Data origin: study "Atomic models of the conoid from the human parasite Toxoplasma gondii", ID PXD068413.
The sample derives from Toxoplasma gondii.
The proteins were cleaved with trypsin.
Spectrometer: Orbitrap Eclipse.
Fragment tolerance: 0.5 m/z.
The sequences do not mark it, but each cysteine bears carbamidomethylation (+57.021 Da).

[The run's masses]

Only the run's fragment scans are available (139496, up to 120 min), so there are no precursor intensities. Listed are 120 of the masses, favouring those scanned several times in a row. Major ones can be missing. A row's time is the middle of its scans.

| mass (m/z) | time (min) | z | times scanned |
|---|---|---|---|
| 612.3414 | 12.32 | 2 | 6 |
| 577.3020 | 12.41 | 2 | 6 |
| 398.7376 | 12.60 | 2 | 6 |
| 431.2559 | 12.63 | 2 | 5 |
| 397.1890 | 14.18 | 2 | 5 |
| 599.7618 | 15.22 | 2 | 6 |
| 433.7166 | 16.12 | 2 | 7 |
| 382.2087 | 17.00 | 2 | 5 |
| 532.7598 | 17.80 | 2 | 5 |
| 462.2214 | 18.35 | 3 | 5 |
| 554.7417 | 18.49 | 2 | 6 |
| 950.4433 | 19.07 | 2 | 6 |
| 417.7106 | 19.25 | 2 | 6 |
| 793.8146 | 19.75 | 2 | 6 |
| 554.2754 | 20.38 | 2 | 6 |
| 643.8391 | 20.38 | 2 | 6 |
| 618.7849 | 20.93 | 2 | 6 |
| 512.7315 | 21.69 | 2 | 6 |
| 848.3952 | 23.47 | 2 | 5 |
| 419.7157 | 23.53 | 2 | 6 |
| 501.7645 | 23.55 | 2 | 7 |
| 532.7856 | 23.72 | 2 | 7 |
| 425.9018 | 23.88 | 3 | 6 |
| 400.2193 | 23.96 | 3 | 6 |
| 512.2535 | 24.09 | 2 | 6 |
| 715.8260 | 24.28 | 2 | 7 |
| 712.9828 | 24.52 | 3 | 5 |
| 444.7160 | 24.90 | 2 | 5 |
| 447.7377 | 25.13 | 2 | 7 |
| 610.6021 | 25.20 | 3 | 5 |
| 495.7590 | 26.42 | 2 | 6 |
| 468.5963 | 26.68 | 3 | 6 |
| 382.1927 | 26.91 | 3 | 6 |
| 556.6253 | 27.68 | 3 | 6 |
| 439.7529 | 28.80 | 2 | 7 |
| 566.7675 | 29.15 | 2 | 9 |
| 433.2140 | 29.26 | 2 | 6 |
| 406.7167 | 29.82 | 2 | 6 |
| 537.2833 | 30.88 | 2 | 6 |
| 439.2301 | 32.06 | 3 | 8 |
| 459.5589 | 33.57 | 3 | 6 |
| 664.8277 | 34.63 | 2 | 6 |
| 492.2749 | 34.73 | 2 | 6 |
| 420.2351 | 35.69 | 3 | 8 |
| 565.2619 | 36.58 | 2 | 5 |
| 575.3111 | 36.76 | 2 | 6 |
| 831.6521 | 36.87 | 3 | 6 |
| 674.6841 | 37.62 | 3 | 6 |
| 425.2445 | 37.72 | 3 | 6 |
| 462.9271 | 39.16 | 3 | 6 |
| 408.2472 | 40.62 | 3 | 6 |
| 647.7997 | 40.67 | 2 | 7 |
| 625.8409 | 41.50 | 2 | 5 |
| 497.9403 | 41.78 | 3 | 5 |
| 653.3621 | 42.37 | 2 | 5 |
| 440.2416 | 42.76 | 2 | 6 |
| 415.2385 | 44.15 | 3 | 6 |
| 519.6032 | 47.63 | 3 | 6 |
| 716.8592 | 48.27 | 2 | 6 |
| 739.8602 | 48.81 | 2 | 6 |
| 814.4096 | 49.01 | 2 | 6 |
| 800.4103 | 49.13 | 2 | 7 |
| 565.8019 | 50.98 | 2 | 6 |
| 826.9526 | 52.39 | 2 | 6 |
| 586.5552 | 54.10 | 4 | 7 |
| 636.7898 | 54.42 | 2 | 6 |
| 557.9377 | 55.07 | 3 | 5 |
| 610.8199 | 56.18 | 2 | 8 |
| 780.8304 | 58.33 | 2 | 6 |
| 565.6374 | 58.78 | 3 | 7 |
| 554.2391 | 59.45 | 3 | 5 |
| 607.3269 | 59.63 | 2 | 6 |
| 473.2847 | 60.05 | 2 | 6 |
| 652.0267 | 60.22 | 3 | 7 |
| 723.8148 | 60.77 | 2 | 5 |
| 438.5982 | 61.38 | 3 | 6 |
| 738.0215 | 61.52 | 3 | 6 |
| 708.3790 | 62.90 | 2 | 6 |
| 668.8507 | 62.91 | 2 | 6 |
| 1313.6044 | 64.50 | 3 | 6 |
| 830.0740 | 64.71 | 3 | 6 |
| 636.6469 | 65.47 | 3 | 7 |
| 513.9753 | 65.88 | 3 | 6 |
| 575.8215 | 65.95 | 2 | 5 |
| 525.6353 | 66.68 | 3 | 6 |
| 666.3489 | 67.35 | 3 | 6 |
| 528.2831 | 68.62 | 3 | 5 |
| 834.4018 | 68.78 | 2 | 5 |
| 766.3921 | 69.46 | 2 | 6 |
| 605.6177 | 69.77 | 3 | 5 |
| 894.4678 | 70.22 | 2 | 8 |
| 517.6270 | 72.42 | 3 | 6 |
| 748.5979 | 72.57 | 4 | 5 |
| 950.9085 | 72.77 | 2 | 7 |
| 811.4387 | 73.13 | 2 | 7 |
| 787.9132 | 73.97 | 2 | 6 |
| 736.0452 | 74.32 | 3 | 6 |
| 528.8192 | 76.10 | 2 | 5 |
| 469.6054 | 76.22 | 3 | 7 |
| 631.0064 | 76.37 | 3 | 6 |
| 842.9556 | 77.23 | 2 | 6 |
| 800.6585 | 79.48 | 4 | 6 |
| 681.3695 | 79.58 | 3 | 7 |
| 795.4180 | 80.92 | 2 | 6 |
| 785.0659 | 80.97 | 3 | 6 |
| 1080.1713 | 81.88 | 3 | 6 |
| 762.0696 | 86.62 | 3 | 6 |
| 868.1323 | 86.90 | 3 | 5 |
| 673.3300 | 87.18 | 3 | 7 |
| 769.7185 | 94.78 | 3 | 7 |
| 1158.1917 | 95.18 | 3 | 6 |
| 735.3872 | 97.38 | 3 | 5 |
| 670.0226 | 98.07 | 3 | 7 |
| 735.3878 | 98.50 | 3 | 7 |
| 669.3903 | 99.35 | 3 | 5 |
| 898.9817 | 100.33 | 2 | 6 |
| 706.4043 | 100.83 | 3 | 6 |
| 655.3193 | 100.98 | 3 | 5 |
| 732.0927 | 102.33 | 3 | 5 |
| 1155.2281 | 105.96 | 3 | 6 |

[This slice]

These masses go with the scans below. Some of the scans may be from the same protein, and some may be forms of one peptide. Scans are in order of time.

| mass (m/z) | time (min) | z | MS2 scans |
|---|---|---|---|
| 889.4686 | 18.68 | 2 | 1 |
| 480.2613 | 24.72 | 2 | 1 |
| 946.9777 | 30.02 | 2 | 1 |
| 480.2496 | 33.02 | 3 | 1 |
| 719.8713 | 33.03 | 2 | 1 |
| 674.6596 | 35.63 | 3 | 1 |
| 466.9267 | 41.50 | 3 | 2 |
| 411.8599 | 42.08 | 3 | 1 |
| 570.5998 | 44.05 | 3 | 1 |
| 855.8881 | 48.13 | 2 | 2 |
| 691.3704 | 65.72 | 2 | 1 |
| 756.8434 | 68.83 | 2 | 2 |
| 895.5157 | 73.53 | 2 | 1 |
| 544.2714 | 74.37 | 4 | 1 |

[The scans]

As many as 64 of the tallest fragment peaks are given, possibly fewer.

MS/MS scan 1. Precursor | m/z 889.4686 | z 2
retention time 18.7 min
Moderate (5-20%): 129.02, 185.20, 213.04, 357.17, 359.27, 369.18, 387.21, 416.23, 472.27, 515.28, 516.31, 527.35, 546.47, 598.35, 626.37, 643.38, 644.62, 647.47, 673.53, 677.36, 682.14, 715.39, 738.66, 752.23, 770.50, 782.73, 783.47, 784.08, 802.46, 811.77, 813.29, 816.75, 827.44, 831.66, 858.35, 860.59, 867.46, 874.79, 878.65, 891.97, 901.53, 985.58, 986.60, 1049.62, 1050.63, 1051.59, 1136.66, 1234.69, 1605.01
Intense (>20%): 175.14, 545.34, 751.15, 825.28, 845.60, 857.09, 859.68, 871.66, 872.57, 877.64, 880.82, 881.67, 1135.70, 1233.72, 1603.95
Candidates, best first:
1) EGVSNRPHLQDELKR	99%
From: Acetyl-coenzyme A synthetase (TGME49_266640, A0A125YT21)
Annotated peaks: 880.82 parent-H2O^2, 175.14 y(1), 545.34 y(4), 1135.70 y(9), 825.28 y(14)^2, 1233.72 b(11), 1603.95 b(14), 877.64 b(8), 643.38 b(6), 1605.01 b(14) 13C, 901.53 y(7), 626.37 b(6)-NH3, 682.14 b(12)^2, 1234.69 b(11) 13C, 1136.66 y(9) 13C, 770.50 y(6)-H2O, 416.23 y(3), 527.35 y(4)-H2O, 802.46 b(14)^2, 546.47 y(4) 13C, 878.65 b(8) 13C

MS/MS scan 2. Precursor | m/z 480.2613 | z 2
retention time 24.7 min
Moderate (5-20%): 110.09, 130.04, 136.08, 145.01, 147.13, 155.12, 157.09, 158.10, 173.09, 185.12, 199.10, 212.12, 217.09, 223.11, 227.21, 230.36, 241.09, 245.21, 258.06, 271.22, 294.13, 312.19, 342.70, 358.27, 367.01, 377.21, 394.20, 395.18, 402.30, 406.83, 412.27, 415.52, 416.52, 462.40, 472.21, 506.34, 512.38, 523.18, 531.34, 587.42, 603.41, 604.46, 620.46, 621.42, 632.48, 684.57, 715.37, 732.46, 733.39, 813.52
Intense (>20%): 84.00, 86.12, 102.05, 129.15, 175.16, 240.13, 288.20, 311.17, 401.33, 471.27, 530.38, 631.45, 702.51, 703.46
Candidates, best first:
1) EQATEILR	99%
From: Acetyl-coenzyme A synthetase (TGME49_266640, A0A125YT21)
Annotated peaks: 702.51 y(6), 240.13 b(2)-H2O, 631.45 y(5), 530.38 y(4), 401.33 y(3), 703.46 y(6) 13C, 175.16 y(1), 288.20 y(2), 311.17 b(3)-H2O, 471.27 parent-H2O^2, 86.12 imm(L/I), 102.05 a(1), 157.09 y(1)-H2O, 632.48 y(5) 13C, 531.34 y(4) 13C, 258.06 b(2), 402.30 y(3) 13C, 813.52 y(7)-NH3, 271.22 y(2)-NH3, 512.38 y(4)-H2O, 412.27 b(4)-H2O

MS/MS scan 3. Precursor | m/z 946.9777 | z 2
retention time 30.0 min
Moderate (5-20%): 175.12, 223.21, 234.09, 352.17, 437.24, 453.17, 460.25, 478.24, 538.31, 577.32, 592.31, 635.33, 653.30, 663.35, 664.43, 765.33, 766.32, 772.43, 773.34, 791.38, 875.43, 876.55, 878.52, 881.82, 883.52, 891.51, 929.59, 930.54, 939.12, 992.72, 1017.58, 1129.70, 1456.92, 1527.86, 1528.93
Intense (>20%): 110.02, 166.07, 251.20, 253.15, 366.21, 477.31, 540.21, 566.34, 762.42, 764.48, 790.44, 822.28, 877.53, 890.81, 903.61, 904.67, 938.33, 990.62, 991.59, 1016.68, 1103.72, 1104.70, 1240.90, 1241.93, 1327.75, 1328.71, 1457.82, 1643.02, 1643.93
Candidates, best first:
1) IHDAESHILITADQSSR	99%
From: Acetyl-coenzyme A synthetase (TGME49_266640, A0A125YT21)
Annotated peaks: 990.62 y(9), 764.48 y(7), 890.81 y(16)^2, 991.59 y(9) 13C, 477.31 y(4), 877.53 y(8), 1103.72 y(10), 251.20 b(2), 903.61 b(8), 1327.75 y(12), 1240.90 y(11), 1104.70 y(10) 13C, 566.34 b(5), 366.21 b(3), 790.44 b(7), 822.28 y(15)^2, 762.42 a(7), 1016.68 b(9), 1328.71 y(12) 13C, 1643.93 y(15) 13C, 1643.02 y(15), 1241.93 y(11) 13C, 904.67 b(8) 13C, 938.33 parent-H2O^2, 110.02 imm(H), 437.24 b(4), 791.38 b(7) 13C, 538.31 a(5), 772.43 b(7)-H2O, 1456.92 y(13), 478.24 y(4) 13C, 175.12 y(1), 592.31 y(5), 663.35 y(6), 765.33 y(7) 13C, 653.30 b(6), 223.21 a(2), 878.52 y(8) 13C, 1017.58 b(9) 13C, 635.33 b(6)-H2O, 1129.70 b(10), 1527.86 y(14), 773.34 b(7)-H2O 13C, 460.25 y(4)-NH3

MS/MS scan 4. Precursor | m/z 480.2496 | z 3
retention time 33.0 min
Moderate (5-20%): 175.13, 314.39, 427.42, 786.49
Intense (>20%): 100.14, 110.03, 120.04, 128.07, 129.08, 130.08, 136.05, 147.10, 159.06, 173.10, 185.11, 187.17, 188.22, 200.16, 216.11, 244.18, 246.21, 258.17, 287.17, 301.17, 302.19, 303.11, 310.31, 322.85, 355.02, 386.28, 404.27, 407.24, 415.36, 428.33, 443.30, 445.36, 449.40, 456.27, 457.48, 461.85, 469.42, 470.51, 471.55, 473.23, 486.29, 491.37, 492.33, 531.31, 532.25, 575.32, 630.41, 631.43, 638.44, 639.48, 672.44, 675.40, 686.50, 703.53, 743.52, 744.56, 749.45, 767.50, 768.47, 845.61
Candidates, best first:
1) AKSQAWEFSGTVK	99%
From: Ribosomal protein RPL12 (RPL12, A0A125YT49)
Annotated peaks: 159.06 imm(W), 638.44 y(6), 120.04 imm(F), 767.50 y(7), 491.37 y(5), 246.21 y(2), 486.29 b(5), 404.27 y(4), 147.10 y(1), 492.33 y(5) 13C, 287.17 b(3), 415.36 b(4), 386.28 y(4)-H2O, 639.48 y(6) 13C, 200.16 b(2), 768.47 y(7) 13C, 749.45 y(7)-H2O, 672.44 b(6)

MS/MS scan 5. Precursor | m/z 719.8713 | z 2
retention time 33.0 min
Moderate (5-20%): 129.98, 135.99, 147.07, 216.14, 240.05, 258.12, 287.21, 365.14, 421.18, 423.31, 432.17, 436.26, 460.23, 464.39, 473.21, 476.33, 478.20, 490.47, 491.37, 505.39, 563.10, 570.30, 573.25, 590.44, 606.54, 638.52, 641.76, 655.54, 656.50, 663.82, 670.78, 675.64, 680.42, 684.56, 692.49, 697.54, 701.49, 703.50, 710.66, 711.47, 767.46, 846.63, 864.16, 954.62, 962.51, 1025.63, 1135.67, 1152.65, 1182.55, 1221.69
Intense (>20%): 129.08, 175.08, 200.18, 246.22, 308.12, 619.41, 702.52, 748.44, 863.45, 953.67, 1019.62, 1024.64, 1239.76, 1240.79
Same neutral mass as scan 4, in a different charge state and at about the same time. The peaks in common include that scan's b(2), b(3), y(1), y(2), y(5), y(6) and y(7).
Candidates, best first:
1) AKSQAWEFSGTVK	99%
From: Ribosomal protein RPL12 (RPL12, A0A125YT49)
Annotated peaks: 129.08 y(1)-H2O, 1239.76 y(11), 200.18 b(2), 953.67 y(8), 246.22 y(2), 1240.79 y(11) 13C, 1024.64 y(9), 684.56 y(12)^2, 638.52 y(6), 767.46 y(7), 147.07 y(1), 1025.63 y(9) 13C, 1221.69 y(11)-H2O, 954.62 y(8) 13C, 491.37 y(5), 287.21 b(3), 1152.65 y(10), 1135.67 y(10)-NH3

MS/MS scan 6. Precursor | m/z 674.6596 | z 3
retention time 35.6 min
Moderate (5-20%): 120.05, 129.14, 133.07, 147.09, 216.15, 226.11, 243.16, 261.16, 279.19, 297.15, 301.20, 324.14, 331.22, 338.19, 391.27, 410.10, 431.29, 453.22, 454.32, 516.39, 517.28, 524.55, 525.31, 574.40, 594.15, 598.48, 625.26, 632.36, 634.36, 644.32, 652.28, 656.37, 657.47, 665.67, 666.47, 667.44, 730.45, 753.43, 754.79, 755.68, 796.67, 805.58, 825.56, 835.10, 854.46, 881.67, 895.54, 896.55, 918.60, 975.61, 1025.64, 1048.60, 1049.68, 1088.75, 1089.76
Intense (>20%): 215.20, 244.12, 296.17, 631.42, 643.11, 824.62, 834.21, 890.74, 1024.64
Candidates, best first:
1) EILGTCNSVGCTVDGKSPK	99%
From: Ribosomal protein RPL12 (RPL12, A0A125YT49)
Annotated peaks: 834.21 y(16)^2, 244.12 y(2), 215.20 a(2), 890.74 y(17)^2, 631.42 y(6), 1048.60 y(10), 754.79 y(14)^2, 129.14 y(1)-H2O, 243.16 b(2), 516.39 y(5), 1049.68 y(10) 13C, 147.09 y(1), 656.37 b(6)-H2O, 594.15 y(17)^3, 805.58 y(15)^2, 730.45 y(7), 632.36 y(6) 13C, 517.28 y(5) 13C, 574.40 y(11)^2, 331.22 y(3)

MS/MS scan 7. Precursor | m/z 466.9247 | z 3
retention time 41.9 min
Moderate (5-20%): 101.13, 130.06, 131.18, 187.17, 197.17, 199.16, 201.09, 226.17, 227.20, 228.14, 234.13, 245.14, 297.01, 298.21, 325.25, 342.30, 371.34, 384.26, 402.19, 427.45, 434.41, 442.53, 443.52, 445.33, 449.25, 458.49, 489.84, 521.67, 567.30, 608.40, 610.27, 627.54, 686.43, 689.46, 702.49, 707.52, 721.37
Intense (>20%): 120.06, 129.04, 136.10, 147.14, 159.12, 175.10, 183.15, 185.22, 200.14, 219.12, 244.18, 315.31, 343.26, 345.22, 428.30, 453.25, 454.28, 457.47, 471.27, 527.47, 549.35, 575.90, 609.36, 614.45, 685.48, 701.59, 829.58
Candidates, best first:
1) QVGGEVGASSVLAPK	99%
From: Ribosomal protein RPL12 (RPL12, A0A125YT49)
Annotated peaks: 244.18 y(2), 428.30 y(4), 471.27 b(5), 701.59 y(7), 454.28 b(5)-NH3, 453.25 b(5)-H2O, 315.31 y(3), 147.14 y(1), 614.45 y(6), 527.47 y(5), 609.36 b(7)-H2O, 829.58 y(9), 325.25 b(4)-NH3, 101.13 a(1), 227.20 y(2)-NH3, 702.49 y(7) 13C, 226.17 y(2)-H2O, 342.30 b(4) or y(7)-H2O^2

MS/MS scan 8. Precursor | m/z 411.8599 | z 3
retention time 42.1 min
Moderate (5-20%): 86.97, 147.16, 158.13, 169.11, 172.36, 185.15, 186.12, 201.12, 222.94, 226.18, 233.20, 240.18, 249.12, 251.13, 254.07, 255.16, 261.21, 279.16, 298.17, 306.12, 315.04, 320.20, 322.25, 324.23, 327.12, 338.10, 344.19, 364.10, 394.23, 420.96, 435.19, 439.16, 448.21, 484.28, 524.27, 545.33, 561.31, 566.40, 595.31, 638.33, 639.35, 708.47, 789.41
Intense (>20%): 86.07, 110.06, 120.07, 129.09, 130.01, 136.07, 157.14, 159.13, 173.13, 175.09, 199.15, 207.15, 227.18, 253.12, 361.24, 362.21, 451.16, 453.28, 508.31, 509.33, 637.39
Candidates, best first:
1) SLHDADSFWR	99%
From: Acetyl-coenzyme A synthetase (TGME49_266640, A0A125YT21)
Annotated peaks: 120.07 imm(F), 361.24 y(2), 86.07 imm(L/I), 110.06 imm(H), 175.09 y(1), 508.31 y(3), 157.14 y(1)-H2O, 159.13 imm(W), 362.21 y(2) 13C, 173.13 a(2), 453.28 b(4), 227.18 b(4)^2, 595.31 y(4), 524.27 b(5), 344.19 y(2)-NH3, 320.20 b(6)^2 or b(3)-H2O, 201.12 b(2), 435.19 b(4)-H2O

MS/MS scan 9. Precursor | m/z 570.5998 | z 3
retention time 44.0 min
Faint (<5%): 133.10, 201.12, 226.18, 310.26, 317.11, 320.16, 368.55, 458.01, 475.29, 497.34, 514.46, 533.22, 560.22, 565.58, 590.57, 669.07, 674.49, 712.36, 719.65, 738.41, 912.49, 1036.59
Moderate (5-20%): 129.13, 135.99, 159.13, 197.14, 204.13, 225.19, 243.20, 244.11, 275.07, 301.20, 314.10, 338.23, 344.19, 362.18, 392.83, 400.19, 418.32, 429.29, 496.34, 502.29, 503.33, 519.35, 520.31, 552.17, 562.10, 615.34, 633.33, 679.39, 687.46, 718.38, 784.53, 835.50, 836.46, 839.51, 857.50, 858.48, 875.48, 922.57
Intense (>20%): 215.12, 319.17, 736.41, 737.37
Compared with scan 6, the neutral mass is about 312.18 Da lighter. Recurring here: scan 6's b(2). Shifted by that mass: scan 6's y(5) to 204.13 (y(2) here), y(6) to 319.17 (y(3) here), y(7) to 418.32 (y(4) here), y(10) to 736.41 (y(7) here).
Candidates, best first:
1) EILGTCNSVGCTVDGK	99%
From: Ribosomal protein RPL12 (RPL12, A0A125YT49)
Annotated peaks: 736.41 y(7), 319.17 y(3), 215.12 a(2), 737.37 y(7) 13C, 519.35 y(5), 835.50 y(8), 243.20 b(2), 204.13 y(2), 687.46 b(13)-H2O^2, 418.32 y(4), 679.39 y(6), 857.50 b(8)-H2O, 496.34 b(5)-H2O, 502.29 y(5)-NH3, 301.20 y(3)-H2O, 836.46 y(8) 13C, 225.19 b(2)-H2O, 129.13 y(1)-H2O, 922.57 y(9), 718.38 y(7)-H2O, 875.48 b(8), 429.29 b(8)-H2O^2, 514.46 b(5), 1036.59 y(10), 674.49 b(6)

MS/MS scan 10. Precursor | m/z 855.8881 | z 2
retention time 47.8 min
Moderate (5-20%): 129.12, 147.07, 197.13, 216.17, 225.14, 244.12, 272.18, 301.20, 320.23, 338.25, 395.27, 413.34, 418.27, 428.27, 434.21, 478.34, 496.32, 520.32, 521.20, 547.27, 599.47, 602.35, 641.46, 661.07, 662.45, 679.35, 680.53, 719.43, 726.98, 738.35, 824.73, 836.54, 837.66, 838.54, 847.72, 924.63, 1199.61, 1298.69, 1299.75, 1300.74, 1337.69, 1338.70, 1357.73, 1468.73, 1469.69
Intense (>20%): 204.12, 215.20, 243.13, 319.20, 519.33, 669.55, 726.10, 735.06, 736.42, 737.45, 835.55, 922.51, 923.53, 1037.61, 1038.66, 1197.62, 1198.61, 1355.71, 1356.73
Compared with scan 9, the neutral mass is about 0.98 Da heavier. The peaks in common include that scan's y(2), y(3), y(4), y(5), y(6), y(7), y(8) and y(9).
Candidates, best first:
1) EILGTCN[+0.9840]SVGCTVDGK	90%
From: Ribosomal protein RPL12 (RPL12, A0A125YT49)
Annotated peaks: 215.20 a(2), 736.42 y(7), 243.13 b(2), 1355.71 y(13), 319.20 y(3), 1356.73 y(13) 13C, 922.51 y(9), 1197.62 y(11), 1037.61 y(10), 737.45 y(7) 13C, 726.10 y(14)-H2O^2, 204.12 y(2), 1198.61 y(11) 13C, 735.06 y(14)^2, 519.33 y(5), 835.55 y(8), 1038.66 y(10) 13C, 923.53 y(9) 13C, 669.55 y(13)-H2O^2, 1298.69 y(12), 836.54 y(8) 13C, 599.47 y(11)^2, 679.35 y(6), 338.25 b(3)-H2O, 1468.73 y(14), 1299.75 y(12) 13C, 225.14 b(2)-H2O, 1469.69 y(14) 13C, 418.27 y(4), 719.43 y(7)-NH3, 496.32 b(5)-H2O, 1338.70 y(13)-NH3, 520.32 y(5) 13C, 129.12 y(1)-H2O, 301.20 y(3)-H2O, 680.53 y(6) 13C, 395.27 b(4)-H2O, 1337.69 y(13)-H2O, 662.45 y(6)-NH3, 147.07 y(1), 413.34 b(4)

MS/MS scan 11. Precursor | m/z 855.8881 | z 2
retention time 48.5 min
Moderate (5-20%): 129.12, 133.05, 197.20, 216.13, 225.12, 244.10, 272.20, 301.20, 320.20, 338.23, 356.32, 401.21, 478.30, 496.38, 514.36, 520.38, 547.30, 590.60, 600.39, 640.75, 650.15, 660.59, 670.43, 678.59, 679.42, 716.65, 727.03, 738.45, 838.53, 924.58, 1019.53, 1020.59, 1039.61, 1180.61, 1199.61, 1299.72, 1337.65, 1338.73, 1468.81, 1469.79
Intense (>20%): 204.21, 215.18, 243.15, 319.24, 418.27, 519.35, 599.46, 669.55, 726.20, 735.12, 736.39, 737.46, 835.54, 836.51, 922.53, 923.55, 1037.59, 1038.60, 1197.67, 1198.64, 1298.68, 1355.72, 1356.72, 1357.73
Same precursor as scan 10. The peaks in common include scan 10's y(9), y(10), y(11), y(11)^2, y(12), y(13), y(14) and y(14)^2.
Candidates, best first:
1) EILGTCN[+0.9840]SVGCTVDGK	95%
From: Ribosomal protein RPL12 (RPL12, A0A125YT49)
Annotated peaks: 215.18 a(2), 736.39 y(7), 1037.59 y(10), 243.15 b(2), 1355.72 y(13), 319.24 y(3), 922.53 y(9), 1356.72 y(13) 13C, 1038.60 y(10) 13C, 1197.67 y(11), 835.54 y(8), 599.46 y(11)^2, 1198.64 y(11) 13C, 735.12 y(14)^2, 204.21 y(2), 737.46 y(7) 13C, 669.55 y(13)-H2O^2, 923.55 y(9) 13C, 519.35 y(5), 836.51 y(8) 13C, 1298.68 y(12), 418.27 y(4), 338.23 b(3)-H2O, 679.42 y(6), 650.15 y(12)^2, 678.59 y(13)^2, 496.38 b(5)-H2O, 1468.81 y(14), 225.12 b(2)-H2O, 301.20 y(3)-H2O, 1469.79 y(14) 13C, 1299.72 y(12) 13C, 1337.65 y(13)-H2O, 129.12 y(1)-H2O, 401.21 y(4)-NH3, 356.32 b(3), 1338.73 y(13)-H2O 13C, 520.38 y(5) 13C, 1180.61 y(11)-NH3, 1020.59 y(10)-NH3, 514.36 b(5), 1019.53 y(10)-H2O

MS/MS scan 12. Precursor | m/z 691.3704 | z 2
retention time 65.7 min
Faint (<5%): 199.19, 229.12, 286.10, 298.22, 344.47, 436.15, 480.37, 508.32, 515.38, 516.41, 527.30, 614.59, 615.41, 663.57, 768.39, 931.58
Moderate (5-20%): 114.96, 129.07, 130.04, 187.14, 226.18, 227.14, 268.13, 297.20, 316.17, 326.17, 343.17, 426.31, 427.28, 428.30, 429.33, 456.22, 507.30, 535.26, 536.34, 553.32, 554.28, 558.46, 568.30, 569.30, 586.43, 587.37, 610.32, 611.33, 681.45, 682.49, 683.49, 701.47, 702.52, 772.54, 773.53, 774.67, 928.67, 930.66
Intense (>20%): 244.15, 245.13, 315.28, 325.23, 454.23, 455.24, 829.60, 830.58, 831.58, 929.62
Against scan 7, this peptide measures about 17.03 Da lighter. Recurring here: that scan's y(2), y(3), y(5), y(6), y(7) and y(9). Shifted by that mass: scan 7's b(5) to 454.23.
Candidates, best first:
1) [-17.0265]-QVGGEVGASSVLAPK	99%
From: Ribosomal protein RPL12 (RPL12, A0A125YT49)
Annotated peaks: 244.15 y(2), 829.60 y(9), 454.23 b(5), 315.28 y(3), 325.23 b(4), 297.20 a(4) or y(3)-H2O, 928.67 y(10), 701.47 y(7), 426.31 a(5), 268.13 b(3), 772.54 y(8), 682.49 parent-H2O^2, 610.32 b(7), 536.34 b(6)-NH3, 681.45 b(8), 553.32 b(6), 586.43 y(13)^2, 227.14 y(2)-NH3, 226.18 y(2)-H2O, 535.26 b(6)-H2O, 614.59 y(6), 768.39 b(9), 527.30 y(5)

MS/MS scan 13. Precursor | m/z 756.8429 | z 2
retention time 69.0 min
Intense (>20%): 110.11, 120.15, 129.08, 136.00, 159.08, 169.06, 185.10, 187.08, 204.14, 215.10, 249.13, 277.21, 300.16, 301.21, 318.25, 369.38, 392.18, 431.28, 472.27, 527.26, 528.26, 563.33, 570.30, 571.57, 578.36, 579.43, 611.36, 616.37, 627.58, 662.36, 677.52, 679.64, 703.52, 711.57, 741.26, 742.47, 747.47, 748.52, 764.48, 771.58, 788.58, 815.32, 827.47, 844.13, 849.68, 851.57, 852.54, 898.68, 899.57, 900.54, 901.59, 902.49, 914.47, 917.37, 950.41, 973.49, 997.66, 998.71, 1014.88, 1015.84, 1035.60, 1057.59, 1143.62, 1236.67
Candidates, best first:
1) M[+15.9949]EDGNVSWFLNGK	99%
From: Acetyl-coenzyme A synthetase (TGME49_266640, A0A125YT21)
Annotated peaks: 851.57 y(7), 318.25 y(3), 431.28 y(4), 578.36 y(5), 204.14 y(2), 852.54 y(7) 13C, 277.21 b(2), 1236.67 y(11), 249.13 a(2), 917.37 b(8)-H2O, 159.08 imm(W), 563.33 b(5), 392.18 b(3), 764.48 y(6), 662.36 b(6)

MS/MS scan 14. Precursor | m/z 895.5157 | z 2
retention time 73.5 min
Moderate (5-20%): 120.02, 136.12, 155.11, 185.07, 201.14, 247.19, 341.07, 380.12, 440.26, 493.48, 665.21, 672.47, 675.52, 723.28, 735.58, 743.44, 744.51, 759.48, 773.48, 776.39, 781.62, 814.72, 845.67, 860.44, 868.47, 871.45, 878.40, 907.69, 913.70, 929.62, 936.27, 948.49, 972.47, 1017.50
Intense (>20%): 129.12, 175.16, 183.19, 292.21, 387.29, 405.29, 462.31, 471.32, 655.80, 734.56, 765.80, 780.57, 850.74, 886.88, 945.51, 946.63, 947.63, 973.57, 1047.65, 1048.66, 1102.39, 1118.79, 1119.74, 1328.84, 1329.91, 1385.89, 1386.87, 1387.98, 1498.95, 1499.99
Candidates, best first:
1) KYIGPIATPDYIVIAR	99%
From: Acetyl-coenzyme A synthetase (TGME49_266640, A0A125YT21)
Annotated peaks: 1385.89 y(13), 946.63 y(8), 1386.87 y(13) 13C, 1118.79 y(10), 1047.65 y(9), 1329.91 y(12) 13C, 1328.84 y(12), 947.63 y(8) 13C, 405.29 b(3), 886.88 parent-H2O^2, 1498.95 y(14), 462.31 b(4), 1119.74 y(10) 13C, 734.56 y(6), 1499.99 y(14) 13C, 292.21 b(2), 387.29 b(3)-H2O, 175.16 y(1), 471.32 b(9)^2, 136.12 imm(Y), 929.62 y(8)-NH3, 672.47 b(6), 743.44 b(7), 735.58 y(6) 13C, 665.21 y(12)^2

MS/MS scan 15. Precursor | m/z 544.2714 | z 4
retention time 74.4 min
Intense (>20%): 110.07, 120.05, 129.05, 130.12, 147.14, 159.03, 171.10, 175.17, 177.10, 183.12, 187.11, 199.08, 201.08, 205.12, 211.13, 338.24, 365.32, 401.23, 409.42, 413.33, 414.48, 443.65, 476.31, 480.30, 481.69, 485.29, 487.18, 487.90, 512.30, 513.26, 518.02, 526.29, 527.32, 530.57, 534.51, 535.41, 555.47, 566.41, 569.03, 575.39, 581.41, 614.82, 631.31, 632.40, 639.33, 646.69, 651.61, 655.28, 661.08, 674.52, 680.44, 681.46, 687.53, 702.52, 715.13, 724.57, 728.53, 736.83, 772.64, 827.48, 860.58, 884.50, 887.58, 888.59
Compared with scan 2, the neutral mass is about 1214.55 Da heavier. The peaks in common include scan 2's y(1), y(3), y(5) and y(6).
Candidates, best first:
1) SLHDADSFWREQATEILR	99%
From: Acetyl-coenzyme A synthetase (TGME49_266640, A0A125YT21)
Annotated peaks: 120.05 imm(F), 651.61 y(10)^2, 887.58 b(15)^2, 530.57 b(9)^2 or y(4), 401.23 y(3), 639.33 b(6), 183.12 b(2)-H2O, 175.17 y(1), 201.08 b(2), 631.31 y(5), 512.30 y(4)-H2O, 159.03 imm(W), 772.64 b(13)^2, 110.07 imm(H), 702.52 y(6), 736.83 b(12)^2, 338.24 b(3), 480.30 y(8)^2

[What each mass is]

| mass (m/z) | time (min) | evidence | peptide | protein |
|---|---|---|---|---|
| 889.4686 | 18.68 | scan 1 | EGVSNRPHLQDELKR | Acetyl-coenzyme A synthetase (A0A125YT21) |
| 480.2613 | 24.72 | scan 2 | EQATEILR | Acetyl-coenzyme A synthetase (A0A125YT21) |
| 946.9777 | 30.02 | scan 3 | IHDAESHILITADQSSR | Acetyl-coenzyme A synthetase (A0A125YT21) |
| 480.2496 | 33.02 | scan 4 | AKSQAWEFSGTVK | RPL12 |
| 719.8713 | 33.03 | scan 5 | AKSQAWEFSGTVK | RPL12 |
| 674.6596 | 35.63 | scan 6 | EILGTCNSVGCTVDGKSPK | RPL12 |
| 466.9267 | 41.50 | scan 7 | QVGGEVGASSVLAPK | RPL12 |
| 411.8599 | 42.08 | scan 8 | SLHDADSFWR | Acetyl-coenzyme A synthetase (A0A125YT21) |
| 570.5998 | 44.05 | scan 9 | EILGTCNSVGCTVDGK | RPL12 |
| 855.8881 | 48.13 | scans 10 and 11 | EILGTCN[+0.9840]SVGCTVDGK | RPL12 |
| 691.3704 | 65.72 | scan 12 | [-17.0265]-QVGGEVGASSVLAPK | RPL12 |
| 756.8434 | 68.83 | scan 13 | M[+15.9949]EDGNVSWFLNGK | Acetyl-coenzyme A synthetase (A0A125YT21) |
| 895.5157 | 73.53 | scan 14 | KYIGPIATPDYIVIAR | Acetyl-coenzyme A synthetase (A0A125YT21) |
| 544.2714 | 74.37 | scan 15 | SLHDADSFWREQATEILR | Acetyl-coenzyme A synthetase (A0A125YT21) |

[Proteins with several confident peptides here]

- Scans 1, 2, 3, 8, 13, 14 and 15: 7 peptides of Acetyl-coenzyme A synthetase (TGME49_266640, A0A125YT21). These scans cover residues 89-106, 119-131, 232-248, 625-639 and 643-658 of its 714 residues.
- Scans 4, 5, 6, 7, 9, 10, 11 and 12: 4 peptides of Ribosomal protein RPL12 (RPL12, A0A125YT49). These scans cover residues 17-31 and 118-149 of its 165 residues.